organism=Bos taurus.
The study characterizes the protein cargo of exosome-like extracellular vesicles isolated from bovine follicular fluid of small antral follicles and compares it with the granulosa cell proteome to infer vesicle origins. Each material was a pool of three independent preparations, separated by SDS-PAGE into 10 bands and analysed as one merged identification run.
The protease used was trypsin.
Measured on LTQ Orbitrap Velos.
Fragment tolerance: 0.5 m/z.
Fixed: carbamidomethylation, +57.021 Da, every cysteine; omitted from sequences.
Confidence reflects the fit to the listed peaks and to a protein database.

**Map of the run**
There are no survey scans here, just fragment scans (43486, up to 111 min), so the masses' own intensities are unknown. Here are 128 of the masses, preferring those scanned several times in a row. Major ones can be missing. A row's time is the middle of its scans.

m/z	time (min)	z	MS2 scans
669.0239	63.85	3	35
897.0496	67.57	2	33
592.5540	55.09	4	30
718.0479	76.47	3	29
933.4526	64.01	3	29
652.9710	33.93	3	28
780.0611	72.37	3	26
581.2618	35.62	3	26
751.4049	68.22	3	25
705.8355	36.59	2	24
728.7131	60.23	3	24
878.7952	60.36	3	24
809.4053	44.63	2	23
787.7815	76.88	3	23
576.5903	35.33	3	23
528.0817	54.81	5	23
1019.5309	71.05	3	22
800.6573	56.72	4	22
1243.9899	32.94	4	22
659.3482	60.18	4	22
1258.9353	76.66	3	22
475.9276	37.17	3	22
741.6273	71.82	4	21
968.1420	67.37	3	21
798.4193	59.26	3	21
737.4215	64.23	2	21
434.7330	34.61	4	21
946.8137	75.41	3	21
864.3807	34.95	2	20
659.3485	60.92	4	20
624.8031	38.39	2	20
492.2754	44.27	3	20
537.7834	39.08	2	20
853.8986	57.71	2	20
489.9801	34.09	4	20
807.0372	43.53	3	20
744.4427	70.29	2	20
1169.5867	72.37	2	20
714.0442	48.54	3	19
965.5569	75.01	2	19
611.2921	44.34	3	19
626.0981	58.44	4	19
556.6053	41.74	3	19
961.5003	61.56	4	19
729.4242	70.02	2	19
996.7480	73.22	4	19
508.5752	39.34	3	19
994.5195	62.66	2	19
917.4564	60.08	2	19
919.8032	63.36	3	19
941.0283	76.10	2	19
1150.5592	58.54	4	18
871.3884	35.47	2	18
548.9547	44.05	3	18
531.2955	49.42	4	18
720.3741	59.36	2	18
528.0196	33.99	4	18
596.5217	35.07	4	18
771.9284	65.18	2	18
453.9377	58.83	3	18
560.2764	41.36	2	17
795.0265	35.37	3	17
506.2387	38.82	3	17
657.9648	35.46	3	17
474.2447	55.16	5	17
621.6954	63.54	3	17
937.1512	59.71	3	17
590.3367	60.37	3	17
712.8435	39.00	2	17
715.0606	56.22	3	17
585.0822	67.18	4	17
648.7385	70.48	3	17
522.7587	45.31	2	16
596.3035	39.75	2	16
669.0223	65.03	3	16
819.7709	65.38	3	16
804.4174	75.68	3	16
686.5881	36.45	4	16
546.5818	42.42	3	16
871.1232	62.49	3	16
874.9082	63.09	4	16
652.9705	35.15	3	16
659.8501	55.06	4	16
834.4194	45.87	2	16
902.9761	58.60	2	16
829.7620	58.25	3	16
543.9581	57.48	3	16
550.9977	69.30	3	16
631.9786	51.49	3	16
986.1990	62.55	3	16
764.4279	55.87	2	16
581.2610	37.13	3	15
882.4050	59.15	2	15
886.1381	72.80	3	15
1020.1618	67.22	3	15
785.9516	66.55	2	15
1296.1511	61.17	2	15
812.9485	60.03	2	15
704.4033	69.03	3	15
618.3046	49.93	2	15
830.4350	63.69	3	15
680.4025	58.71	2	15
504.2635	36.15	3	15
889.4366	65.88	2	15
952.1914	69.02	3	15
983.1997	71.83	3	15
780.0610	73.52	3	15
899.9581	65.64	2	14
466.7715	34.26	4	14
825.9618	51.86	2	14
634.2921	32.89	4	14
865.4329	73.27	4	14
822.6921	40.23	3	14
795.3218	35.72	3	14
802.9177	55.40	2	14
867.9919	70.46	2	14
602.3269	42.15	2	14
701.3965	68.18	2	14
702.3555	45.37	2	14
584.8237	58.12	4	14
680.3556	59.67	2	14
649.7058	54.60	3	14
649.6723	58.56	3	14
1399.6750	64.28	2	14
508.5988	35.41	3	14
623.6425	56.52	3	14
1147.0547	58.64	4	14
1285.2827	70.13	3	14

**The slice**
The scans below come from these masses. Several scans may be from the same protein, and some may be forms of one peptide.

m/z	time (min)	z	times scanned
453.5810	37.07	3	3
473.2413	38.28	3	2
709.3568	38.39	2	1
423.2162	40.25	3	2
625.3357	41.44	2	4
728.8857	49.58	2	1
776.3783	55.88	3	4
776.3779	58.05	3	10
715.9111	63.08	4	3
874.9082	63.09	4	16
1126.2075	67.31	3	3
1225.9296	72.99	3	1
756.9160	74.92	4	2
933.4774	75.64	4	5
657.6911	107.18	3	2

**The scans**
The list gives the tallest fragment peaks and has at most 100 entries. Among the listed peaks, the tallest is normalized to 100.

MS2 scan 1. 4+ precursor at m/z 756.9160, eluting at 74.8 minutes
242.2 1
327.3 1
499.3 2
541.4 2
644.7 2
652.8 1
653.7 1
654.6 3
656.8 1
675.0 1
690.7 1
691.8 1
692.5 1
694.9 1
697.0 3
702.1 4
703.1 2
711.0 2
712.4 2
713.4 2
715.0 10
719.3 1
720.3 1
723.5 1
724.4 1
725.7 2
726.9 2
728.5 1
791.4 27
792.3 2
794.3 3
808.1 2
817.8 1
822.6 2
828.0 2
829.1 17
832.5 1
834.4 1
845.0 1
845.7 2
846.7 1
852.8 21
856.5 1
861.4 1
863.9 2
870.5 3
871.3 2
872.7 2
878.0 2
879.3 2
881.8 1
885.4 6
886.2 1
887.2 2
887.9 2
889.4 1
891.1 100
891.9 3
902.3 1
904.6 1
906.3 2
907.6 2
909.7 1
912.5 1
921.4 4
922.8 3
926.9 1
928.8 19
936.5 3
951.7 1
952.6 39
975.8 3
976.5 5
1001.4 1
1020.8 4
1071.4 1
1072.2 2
Proposed peptide: VAAIDALNDGELQKAIDLFTDAIKLNPR
Conf.: 99%
Other contenders: n/a
Protein: Heat shock 70kD protein binding protein (ST13, A7E3S8)
Marked peaks:
b7: 654.6
y12 2+: 702.1
y19 3+: 715.0
y21 3+: 791.4
y22 3+: 829.1
y23 3+: 852.8
y24 3+: 891.1
y25 3+: 928.8
y26 3+: 952.6

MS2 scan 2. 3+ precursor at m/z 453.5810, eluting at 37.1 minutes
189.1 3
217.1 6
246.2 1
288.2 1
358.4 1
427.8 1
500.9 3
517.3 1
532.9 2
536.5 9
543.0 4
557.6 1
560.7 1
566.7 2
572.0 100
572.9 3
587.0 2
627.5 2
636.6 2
Proposed peptide: SEAANLAAAGKEVK
Conf.: 90%
Other contenders: n/a
Protein: ATP synthase F(1) complex subunit gamma, mitochondrial (ATP5F1C, P05631)
Marked peaks:
a2: 189.1
b2: 217.1
y10 2+: 500.9
y11 2+: 536.5
y12 2+: 572.0

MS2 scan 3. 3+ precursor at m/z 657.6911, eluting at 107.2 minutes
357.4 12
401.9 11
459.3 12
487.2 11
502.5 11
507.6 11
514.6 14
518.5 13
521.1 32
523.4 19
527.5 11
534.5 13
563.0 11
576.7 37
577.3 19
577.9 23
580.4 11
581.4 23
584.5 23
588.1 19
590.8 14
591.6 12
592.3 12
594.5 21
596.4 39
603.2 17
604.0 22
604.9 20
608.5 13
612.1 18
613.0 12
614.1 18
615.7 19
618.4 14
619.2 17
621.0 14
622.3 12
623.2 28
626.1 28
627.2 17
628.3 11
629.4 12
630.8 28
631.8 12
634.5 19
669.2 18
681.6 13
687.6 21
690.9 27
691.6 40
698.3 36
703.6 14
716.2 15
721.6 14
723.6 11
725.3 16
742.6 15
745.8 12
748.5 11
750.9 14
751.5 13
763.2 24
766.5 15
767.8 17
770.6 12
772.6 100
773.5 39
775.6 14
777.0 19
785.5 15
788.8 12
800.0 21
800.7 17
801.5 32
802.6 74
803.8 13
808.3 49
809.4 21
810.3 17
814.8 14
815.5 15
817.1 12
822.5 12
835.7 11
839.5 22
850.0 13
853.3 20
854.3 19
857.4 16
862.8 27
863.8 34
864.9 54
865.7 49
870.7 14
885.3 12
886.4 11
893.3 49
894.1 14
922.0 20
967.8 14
Proposed peptide: WGLAYTLLHNPALQAFR
Conf.: 99%
Other contenders: n/a
Protein: Receptor for retinol uptake STRA6 (STRA6, Q0V8E7)
Marked peaks:
y4: 521.1
y12 2+: 690.9
y13 2+: 772.6
y7: 802.6
y14 2+: 808.3
y15 2+: 864.9
y16 2+: 893.3

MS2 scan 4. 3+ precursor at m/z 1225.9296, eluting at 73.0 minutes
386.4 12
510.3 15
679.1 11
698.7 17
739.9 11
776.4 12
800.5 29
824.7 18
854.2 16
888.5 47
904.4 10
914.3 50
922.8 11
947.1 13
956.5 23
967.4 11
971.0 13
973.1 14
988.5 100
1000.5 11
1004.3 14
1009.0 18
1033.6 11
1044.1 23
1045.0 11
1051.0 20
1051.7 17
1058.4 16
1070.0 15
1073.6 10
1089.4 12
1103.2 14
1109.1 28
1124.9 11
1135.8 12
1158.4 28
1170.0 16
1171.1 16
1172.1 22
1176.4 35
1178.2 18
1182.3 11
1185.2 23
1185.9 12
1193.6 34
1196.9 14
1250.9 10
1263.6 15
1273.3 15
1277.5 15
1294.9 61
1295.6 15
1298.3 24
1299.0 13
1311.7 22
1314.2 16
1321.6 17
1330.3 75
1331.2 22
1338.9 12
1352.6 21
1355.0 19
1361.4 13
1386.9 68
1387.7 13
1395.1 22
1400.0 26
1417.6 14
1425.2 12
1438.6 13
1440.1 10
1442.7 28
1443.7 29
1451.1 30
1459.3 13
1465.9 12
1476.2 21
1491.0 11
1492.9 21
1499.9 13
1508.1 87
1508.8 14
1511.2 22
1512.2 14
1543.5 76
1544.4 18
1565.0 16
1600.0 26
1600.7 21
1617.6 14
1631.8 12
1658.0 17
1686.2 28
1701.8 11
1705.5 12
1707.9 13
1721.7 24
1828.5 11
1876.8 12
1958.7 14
Proposed peptide: AYAGDIANQLASDAVQIFGGNGFNTEYPVEKLM(+15.99)R
Conf.: 99%
Other contenders: n/a
Protein: Medium-chain specific acyl-CoA dehydrogenase, mitochondrial (ACADM, Q3SZB4)
Marked peaks:
b8: 776.4
y13 2+: 800.5
y7: 888.5
b9: 904.4
y16 2+: 914.3
b20-H2O 2+: 973.1
b10-NH3: 1000.5
y8-H2O: 1033.6
y8: 1051.7
y20 2+: 1158.4
y21 2+: 1193.6
y10-H2O: 1263.6
y23 2+: 1294.9
y24 2+: 1330.3
y25 2+: 1386.9
b15-H2O: 1442.7
b15-NH3 or b28 2+: 1443.7
y26 2+: 1451.1
b29 2+: 1492.9
y27 2+: 1508.1
y28 2+: 1543.5
y29 2+ or y13: 1600.0
y31 2+: 1686.2
b17: 1701.8
y32 2+: 1721.7

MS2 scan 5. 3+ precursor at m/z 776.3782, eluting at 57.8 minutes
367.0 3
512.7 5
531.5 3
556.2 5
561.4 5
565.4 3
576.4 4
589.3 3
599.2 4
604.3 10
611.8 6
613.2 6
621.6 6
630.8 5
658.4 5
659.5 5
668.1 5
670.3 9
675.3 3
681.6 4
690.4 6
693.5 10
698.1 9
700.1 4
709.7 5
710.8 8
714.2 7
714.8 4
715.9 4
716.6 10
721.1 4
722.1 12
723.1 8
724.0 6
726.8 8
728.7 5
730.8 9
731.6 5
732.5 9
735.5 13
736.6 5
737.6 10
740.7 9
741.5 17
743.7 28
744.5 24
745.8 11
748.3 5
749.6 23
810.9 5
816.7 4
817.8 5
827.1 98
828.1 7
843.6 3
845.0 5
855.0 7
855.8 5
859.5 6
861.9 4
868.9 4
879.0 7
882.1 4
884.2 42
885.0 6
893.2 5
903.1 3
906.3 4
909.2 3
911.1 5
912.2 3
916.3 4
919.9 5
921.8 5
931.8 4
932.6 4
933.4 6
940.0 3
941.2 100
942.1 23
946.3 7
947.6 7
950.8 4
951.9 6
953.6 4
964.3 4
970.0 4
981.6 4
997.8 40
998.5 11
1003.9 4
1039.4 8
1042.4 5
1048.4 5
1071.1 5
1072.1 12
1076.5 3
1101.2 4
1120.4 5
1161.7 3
Proposed peptide: VSM(+15.99)INNPSEDISYEKTQISR
Conf.: 99%
Other contenders: n/a
Protein: UDP-glucose ceramide glucosyltransferase-like 1 (UGGT1, A0AAA9TE87)
Marked peaks:
b5: 561.4
y5: 604.3
y11 2+: 670.3
b6: 675.3
y6: 732.5
y19 3+: 743.7
y14 2+: 827.1
b8: 859.5
y15 2+: 884.2
y16 2+: 941.2
y17 2+: 997.8

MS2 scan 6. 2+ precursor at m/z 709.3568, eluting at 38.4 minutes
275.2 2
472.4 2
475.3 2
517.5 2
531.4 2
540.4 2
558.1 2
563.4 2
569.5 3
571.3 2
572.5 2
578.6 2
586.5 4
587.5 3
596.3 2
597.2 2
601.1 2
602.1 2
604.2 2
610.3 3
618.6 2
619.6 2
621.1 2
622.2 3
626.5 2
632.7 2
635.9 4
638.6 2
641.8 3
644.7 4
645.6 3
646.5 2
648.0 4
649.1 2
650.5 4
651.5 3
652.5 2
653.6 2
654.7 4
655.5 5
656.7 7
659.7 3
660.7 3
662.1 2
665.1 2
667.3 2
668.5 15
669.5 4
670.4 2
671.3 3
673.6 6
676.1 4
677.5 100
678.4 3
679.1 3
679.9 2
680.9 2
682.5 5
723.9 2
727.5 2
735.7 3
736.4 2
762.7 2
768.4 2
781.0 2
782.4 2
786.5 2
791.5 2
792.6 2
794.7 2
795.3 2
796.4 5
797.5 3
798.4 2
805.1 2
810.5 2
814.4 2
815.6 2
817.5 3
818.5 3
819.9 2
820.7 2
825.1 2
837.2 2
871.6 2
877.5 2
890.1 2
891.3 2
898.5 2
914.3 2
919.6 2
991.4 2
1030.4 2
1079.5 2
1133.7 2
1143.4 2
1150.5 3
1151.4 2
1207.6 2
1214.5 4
Proposed peptide: RPGEEGAVM(+15.99)SLAGK
Conf.: 90%
Other contenders: n/a
Protein: Mitochondrial import receptor subunit TOM40 homolog (TOMM40, Q1LZB5)
Marked peaks:
y3: 275.2
y6: 622.2
b7-H2O: 679.1
b8: 796.4
b8 13C: 797.5
b11: 1143.4
b12: 1214.5

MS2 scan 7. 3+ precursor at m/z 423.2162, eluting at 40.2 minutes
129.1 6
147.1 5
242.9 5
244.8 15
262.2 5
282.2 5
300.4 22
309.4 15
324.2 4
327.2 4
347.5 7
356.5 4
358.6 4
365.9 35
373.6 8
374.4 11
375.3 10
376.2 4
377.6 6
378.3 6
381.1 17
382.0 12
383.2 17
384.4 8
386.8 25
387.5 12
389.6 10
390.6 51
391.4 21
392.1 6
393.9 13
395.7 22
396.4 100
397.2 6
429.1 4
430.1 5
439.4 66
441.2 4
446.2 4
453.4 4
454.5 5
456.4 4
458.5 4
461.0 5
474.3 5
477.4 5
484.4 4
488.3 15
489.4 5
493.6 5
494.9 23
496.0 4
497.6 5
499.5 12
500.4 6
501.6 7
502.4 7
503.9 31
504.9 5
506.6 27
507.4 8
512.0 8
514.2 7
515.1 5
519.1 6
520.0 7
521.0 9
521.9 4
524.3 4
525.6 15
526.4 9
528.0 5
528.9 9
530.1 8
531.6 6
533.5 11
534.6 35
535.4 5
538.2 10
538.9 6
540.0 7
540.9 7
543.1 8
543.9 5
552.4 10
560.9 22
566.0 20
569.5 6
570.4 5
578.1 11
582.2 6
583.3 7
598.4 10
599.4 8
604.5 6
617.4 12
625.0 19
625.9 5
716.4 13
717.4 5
Proposed peptide: M(+15.99)NEFLENVKK
Conf.: 99%
Other contenders: n/a
Protein: Nipsnap homolog 3A (NIPSNAP3A, G3X6L8)
Marked peaks:
y1: 147.1
b2: 262.2
y5 2+: 309.4
y6 2+: 365.9
y3 or y9 3+: 374.4
b6 2+: 390.6
y7 2+: 439.4
y4: 488.3
y4 13C: 489.4
y8 2+: 503.9
b4: 538.2
y9 2+: 560.9
y5: 617.4

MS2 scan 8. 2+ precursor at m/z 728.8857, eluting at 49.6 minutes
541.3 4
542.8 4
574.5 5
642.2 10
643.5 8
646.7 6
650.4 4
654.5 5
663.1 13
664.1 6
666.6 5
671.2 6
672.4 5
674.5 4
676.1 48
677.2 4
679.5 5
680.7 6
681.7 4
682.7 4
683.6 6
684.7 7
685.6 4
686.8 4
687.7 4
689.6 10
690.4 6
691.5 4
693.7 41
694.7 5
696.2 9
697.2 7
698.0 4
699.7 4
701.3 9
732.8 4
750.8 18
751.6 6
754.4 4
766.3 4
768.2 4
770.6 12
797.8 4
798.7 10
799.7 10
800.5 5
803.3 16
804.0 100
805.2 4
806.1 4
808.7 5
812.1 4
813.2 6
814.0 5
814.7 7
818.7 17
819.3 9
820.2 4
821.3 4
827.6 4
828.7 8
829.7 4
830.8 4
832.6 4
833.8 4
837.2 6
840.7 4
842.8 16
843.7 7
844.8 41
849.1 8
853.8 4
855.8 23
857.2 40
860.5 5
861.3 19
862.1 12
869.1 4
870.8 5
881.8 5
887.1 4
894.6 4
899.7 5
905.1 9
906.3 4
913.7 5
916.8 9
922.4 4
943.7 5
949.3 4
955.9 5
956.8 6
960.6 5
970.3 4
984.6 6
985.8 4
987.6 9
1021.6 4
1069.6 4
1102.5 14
Proposed peptide: VAAIDALNDGELQK
Conf.: 90%
Other contenders: n/a
Protein: Heat shock 70kD protein binding protein (ST13, A7E3S8)
Marked peaks:
b6: 541.3
y5: 574.5
b7: 654.5
y6: 689.6
y6 13C: 690.4
y7: 803.3
y9: 987.6
b11: 1069.6
y10: 1102.5

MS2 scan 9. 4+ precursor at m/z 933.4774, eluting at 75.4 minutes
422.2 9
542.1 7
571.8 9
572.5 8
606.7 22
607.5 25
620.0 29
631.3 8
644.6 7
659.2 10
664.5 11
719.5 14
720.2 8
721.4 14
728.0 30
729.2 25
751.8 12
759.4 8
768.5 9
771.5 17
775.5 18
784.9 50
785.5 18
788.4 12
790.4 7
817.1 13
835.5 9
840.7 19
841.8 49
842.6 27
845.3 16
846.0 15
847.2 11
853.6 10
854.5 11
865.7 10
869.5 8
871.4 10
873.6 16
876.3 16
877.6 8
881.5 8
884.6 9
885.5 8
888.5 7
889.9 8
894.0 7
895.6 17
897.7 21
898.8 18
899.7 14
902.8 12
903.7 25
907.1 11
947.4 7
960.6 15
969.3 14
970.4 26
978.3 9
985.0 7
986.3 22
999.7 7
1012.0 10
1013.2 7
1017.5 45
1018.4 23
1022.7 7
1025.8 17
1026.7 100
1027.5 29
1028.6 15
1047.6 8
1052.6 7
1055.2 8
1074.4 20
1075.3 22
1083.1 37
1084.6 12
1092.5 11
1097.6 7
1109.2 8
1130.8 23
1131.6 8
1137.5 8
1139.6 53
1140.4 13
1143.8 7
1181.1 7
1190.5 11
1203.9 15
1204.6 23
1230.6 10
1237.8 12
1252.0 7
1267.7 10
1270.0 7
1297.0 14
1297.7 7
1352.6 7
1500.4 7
Proposed peptide: RPPTFGDASVIALELLNSGYEFDEGSIIFNRFR
Conf.: 90%
Other contenders: n/a
Protein: ATP synthase F(1) complex subunit gamma, mitochondrial (ATP5F1C, P05631)
Marked peaks:
y10 2+: 620.0
y5-H2O: 721.4
b14 2+: 728.0
b7: 771.5
b15 2+: 784.9
y6-NH3: 835.5
y16 2+: 969.3
b19 2+: 970.4
y8: 1052.6
y20 2+: 1203.9
y23 2+: 1352.6

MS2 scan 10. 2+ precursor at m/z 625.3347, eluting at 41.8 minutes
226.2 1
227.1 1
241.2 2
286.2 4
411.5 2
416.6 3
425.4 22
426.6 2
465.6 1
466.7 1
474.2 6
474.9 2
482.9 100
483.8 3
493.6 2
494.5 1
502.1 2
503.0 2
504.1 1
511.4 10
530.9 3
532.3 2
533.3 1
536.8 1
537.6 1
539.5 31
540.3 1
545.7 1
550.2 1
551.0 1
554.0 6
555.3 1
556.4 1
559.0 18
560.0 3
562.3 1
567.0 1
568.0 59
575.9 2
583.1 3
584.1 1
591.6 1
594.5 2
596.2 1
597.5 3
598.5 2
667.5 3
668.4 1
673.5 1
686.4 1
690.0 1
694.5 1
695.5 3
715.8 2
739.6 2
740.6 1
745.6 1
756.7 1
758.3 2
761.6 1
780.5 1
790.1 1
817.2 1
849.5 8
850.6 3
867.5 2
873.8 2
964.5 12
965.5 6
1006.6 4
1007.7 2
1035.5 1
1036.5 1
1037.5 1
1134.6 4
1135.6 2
Proposed peptide: TALPGARPNGAQP
Conf.: 99%
Other contenders: n/a
Protein: Receptor for retinol uptake STRA6 (STRA6, Q0V8E7)
Marked peaks:
b3: 286.2
y9-H2O 2+: 425.4
y10 2+: 482.9
b6: 511.4
y11 2+: 539.5
b12-H2O 2+: 559.0
b12 2+: 568.0
b7: 667.5
b7 13C: 668.4
y7: 739.6
y9-H2O: 849.5
y10: 964.5
y10 13C: 965.5
b11: 1006.6
b11 13C: 1007.7
b12: 1134.6
b12 13C: 1135.6

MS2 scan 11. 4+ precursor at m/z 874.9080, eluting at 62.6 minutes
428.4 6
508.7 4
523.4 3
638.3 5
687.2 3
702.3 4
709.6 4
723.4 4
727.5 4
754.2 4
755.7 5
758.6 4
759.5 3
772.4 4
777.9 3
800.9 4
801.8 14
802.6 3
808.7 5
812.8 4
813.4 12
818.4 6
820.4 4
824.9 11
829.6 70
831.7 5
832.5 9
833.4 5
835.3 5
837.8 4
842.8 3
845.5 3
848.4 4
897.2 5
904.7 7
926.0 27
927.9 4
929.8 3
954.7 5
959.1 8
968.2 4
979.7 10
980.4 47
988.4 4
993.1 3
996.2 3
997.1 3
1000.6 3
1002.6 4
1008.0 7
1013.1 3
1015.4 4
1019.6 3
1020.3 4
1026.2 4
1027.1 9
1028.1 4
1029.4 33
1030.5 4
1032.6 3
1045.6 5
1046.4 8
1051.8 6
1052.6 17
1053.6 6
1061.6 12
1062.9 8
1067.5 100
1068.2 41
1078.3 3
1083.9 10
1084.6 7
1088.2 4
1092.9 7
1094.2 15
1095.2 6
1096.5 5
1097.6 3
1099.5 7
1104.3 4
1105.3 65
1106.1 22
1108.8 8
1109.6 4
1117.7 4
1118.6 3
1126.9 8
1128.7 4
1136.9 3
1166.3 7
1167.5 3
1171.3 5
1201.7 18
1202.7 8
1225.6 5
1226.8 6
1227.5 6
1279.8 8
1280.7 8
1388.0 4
Proposed peptide: YPCSSIEDDFNYGSCVASASVHIRM(+15.99)AFLRK
Conf.: 45%
Other contenders: n/a
Protein: Transmembrane BAX inhibitor motif containing 4 (TMBIM4, A0AAA9SCQ3), if the peptide is right
Marked peaks:
y14 2+: 801.8
b18 2+: 1027.1
b19 2+: 1062.9
b9: 1067.5
b23 2+: 1280.7

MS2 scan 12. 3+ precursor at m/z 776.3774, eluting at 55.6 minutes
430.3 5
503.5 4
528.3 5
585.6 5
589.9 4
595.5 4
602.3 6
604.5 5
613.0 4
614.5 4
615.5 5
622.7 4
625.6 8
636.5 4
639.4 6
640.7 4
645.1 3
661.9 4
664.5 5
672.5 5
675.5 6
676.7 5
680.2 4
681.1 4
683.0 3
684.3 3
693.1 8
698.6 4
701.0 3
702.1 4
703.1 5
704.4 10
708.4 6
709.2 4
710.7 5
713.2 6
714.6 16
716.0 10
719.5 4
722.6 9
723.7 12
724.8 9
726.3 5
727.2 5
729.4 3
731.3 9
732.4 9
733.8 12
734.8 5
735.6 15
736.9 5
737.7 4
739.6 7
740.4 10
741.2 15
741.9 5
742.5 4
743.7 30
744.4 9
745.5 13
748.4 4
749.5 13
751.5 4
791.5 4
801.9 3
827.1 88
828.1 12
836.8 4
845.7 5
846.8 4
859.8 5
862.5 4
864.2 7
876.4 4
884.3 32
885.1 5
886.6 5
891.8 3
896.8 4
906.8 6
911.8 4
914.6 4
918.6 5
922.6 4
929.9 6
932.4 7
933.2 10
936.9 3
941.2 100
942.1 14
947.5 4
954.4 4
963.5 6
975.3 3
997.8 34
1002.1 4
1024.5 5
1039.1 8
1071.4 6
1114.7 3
Same precursor as scan 5, but 2 min earlier. The peaks in common include that scan's y14 2+, y15 2+, y16 2+, y17 2+ and y19 3+.
Proposed peptide: VSM(+15.99)INNPSEDISYEKTQISR
Conf.: 99%
Other contenders: n/a
Protein: UDP-glucose ceramide glucosyltransferase-like 1 (UGGT1, A0AAA9TE87)
Marked peaks:
y18 3+ or y6-H2O: 714.6
b13 2+: 733.8
y19 3+: 743.7
a7: 744.4
y14 2+: 827.1
y15 2+: 884.3
y16 2+: 941.2
y17 2+: 997.8

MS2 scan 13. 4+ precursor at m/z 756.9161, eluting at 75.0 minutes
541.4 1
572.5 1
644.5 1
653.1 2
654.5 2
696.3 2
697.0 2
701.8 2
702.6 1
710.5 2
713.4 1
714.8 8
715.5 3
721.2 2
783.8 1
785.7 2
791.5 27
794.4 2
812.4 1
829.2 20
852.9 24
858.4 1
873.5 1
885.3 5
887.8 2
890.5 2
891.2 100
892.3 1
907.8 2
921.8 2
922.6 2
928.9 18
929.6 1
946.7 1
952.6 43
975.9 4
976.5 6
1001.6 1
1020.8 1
Same precursor as scan 1 and at about the same time. Recurring here: scan 1's b7, y19 3+, y21 3+, y22 3+, y23 3+, y24 3+, y25 3+ and y26 3+.
Proposed peptide: VAAIDALNDGELQKAIDLFTDAIKLNPR
Conf.: 99%
Other contenders: n/a
Protein: Heat shock 70kD protein binding protein (ST13, A7E3S8)
Marked peaks:
b7: 654.5
y19 3+: 714.8
y21 3+: 791.5
y22 3+: 829.2
y23 3+: 852.9
y24 3+: 891.2
y25 3+: 928.9
y26 3+: 952.6
y27 3+: 975.9

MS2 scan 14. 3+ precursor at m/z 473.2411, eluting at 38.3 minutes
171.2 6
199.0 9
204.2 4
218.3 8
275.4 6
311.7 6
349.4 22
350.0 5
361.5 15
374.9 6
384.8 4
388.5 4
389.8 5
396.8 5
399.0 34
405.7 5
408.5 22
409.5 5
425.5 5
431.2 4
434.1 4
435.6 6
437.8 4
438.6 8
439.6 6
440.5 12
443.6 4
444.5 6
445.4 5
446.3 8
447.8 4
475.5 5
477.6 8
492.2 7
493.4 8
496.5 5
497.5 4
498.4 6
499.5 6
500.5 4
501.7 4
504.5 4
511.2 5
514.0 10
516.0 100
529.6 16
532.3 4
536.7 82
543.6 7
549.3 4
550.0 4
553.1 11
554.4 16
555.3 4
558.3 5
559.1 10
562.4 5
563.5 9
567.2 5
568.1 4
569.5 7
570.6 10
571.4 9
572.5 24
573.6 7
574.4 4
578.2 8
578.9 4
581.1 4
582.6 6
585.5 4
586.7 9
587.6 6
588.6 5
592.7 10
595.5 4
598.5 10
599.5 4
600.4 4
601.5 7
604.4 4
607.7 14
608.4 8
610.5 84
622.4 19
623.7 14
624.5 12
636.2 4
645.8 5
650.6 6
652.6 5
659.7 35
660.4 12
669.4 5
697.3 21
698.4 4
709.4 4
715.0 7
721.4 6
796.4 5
Proposed peptide: RPGEEGAVM(+15.99)SLAGK
Conf.: 99%
Other contenders: n/a
Protein: Mitochondrial import receptor subunit TOM40 homolog (TOMM40, Q1LZB5)
Marked peaks:
y2: 204.2
b7 2+: 349.4
y7 2+: 361.5
b8 2+: 399.0
b10 2+: 516.0
y11 2+: 554.4
b11-H2O 2+: 563.5
b11 2+: 572.5
b12 2+: 607.7
y6: 622.4
b7: 697.3
b7 13C: 698.4
y7: 721.4
b8: 796.4

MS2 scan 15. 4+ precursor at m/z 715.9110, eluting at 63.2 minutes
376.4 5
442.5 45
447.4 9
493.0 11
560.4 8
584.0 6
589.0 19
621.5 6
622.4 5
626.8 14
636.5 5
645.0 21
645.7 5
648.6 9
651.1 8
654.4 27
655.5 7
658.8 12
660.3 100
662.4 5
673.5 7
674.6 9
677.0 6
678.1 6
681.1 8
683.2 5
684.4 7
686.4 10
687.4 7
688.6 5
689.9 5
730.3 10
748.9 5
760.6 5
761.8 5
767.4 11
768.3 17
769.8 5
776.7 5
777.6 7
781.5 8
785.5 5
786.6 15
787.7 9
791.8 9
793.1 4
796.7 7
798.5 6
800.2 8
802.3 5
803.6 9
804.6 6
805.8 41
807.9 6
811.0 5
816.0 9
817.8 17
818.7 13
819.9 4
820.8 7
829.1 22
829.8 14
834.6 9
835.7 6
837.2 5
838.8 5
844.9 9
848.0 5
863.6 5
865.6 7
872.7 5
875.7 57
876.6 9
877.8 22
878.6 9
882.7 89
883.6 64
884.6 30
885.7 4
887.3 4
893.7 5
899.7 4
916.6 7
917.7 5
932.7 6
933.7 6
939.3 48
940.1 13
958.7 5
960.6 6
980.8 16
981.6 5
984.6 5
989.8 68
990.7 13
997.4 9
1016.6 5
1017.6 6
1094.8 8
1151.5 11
Proposed peptide: VLVAQHDAYKGLLPEELTPLILATQK
Conf.: 99%
Other contenders: n/a
Protein: Electron transfer flavoprotein subunit alpha, mitochondrial (ETFA, Q2KJE4)
Marked peaks:
y8 2+: 442.5
y4: 447.4
y9 2+: 493.0
y5: 560.4
b12 2+ or b6: 648.6
b18 3+: 660.3
y6: 673.5
b20 3+: 730.3
y7: 786.6
y7 13C: 787.7
b22 3+: 805.8
b15 2+: 817.8
b8: 834.6
b8 13C: 835.7
b16 2+: 882.7
b17 2+: 939.3
y9: 984.6
b18 2+: 989.8
b9: 997.4
b20 2+: 1094.8
b21 2+: 1151.5

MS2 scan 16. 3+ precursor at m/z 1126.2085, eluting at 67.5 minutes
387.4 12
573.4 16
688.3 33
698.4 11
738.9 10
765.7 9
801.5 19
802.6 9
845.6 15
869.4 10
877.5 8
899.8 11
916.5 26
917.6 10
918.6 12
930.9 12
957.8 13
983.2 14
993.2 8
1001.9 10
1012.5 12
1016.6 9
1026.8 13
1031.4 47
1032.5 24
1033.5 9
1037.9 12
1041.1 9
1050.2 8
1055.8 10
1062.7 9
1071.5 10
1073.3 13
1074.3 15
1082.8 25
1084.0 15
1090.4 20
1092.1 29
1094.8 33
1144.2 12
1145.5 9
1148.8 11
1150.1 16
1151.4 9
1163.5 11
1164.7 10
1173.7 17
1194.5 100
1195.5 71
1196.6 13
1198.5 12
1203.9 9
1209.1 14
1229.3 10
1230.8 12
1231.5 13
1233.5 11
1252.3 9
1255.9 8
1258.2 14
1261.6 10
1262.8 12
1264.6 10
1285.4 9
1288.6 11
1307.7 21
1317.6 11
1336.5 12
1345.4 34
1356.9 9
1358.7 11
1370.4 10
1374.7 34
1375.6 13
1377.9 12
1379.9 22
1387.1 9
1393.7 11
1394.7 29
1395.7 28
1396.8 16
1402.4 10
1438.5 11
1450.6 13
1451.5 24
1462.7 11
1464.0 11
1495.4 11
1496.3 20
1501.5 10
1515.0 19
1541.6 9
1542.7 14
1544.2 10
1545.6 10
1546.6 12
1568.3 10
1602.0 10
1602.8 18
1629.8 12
Proposed peptide: TEEKPIFSLDTISSAESM(+15.99)SIYDDIDADVLR
Conf.: 99%
Other contenders: n/a
Protein: ATP synthase F(1) complex subunit gamma, mitochondrial (ATP5F1C, P05631)
Marked peaks:
y3: 387.4
y5: 573.4
y6: 688.3
b6: 698.4
y7: 801.5
y7 13C: 802.6
y8: 916.5
y8 13C: 917.6
b17 2+: 918.6
y18 2+: 1001.9
y9: 1031.4
y9 13C: 1032.5
b20 2+: 1092.1
b21 2+: 1173.7
y10: 1194.5
y10 13C: 1195.5
b22 2+: 1231.5
b11: 1261.6
b23 2+: 1288.6
y11: 1307.7
b24 2+: 1345.4
b12: 1374.7
b12 13C: 1375.6
y12: 1394.7
y12 13C: 1395.7
y13: 1541.6
b29 2+: 1602.0

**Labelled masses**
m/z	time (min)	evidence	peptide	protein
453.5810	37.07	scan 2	SEAANLAAAGKEVK	ATP5F1C
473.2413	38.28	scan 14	RPGEEGAVM(+15.99)SLAGK	TOMM40
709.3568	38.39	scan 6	RPGEEGAVM(+15.99)SLAGK	TOMM40
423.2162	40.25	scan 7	M(+15.99)NEFLENVKK	NIPSNAP3A
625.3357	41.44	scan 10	TALPGARPNGAQP	STRA6
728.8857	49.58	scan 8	VAAIDALNDGELQK	ST13
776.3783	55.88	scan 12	VSM(+15.99)INNPSEDISYEKTQISR	UGGT1
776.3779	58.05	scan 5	VSM(+15.99)INNPSEDISYEKTQISR	UGGT1
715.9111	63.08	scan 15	VLVAQHDAYKGLLPEELTPLILATQK	ETFA
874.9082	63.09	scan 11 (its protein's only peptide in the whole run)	YPCSSIEDDFNYGSCVASASVHIRM(+15.99)AFLRK (only a guess)	TMBIM4, if the peptide is right (rests on one peptide)
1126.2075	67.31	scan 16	TEEKPIFSLDTISSAESM(+15.99)SIYDDIDADVLR	ATP5F1C
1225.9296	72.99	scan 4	AYAGDIANQLASDAVQIFGGNGFNTEYPVEKLM(+15.99)R	ACADM
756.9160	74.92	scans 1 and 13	VAAIDALNDGELQKAIDLFTDAIKLNPR	ST13
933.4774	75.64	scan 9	RPPTFGDASVIALELLNSGYEFDEGSIIFNRFR	ATP5F1C
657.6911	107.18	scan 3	WGLAYTLLHNPALQAFR	STRA6

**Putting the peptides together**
- Scans 1, 8 and 13: 2 peptides of Heat shock 70kD protein binding protein (ST13, A7E3S8). These scans cover residues 119-146 of its 369 residues.
- Scans 2, 9 and 16: 3 peptides of ATP synthase F(1) complex subunit gamma, mitochondrial (ATP5F1C, P05631). These scans cover residues 116-129, 159-191 and 198-227 of its 298 residues.
- Scans 3 and 10: 2 peptides of Receptor for retinol uptake STRA6 (STRA6, Q0V8E7). These scans cover residues 638-654 and 656-668 of its 668 residues.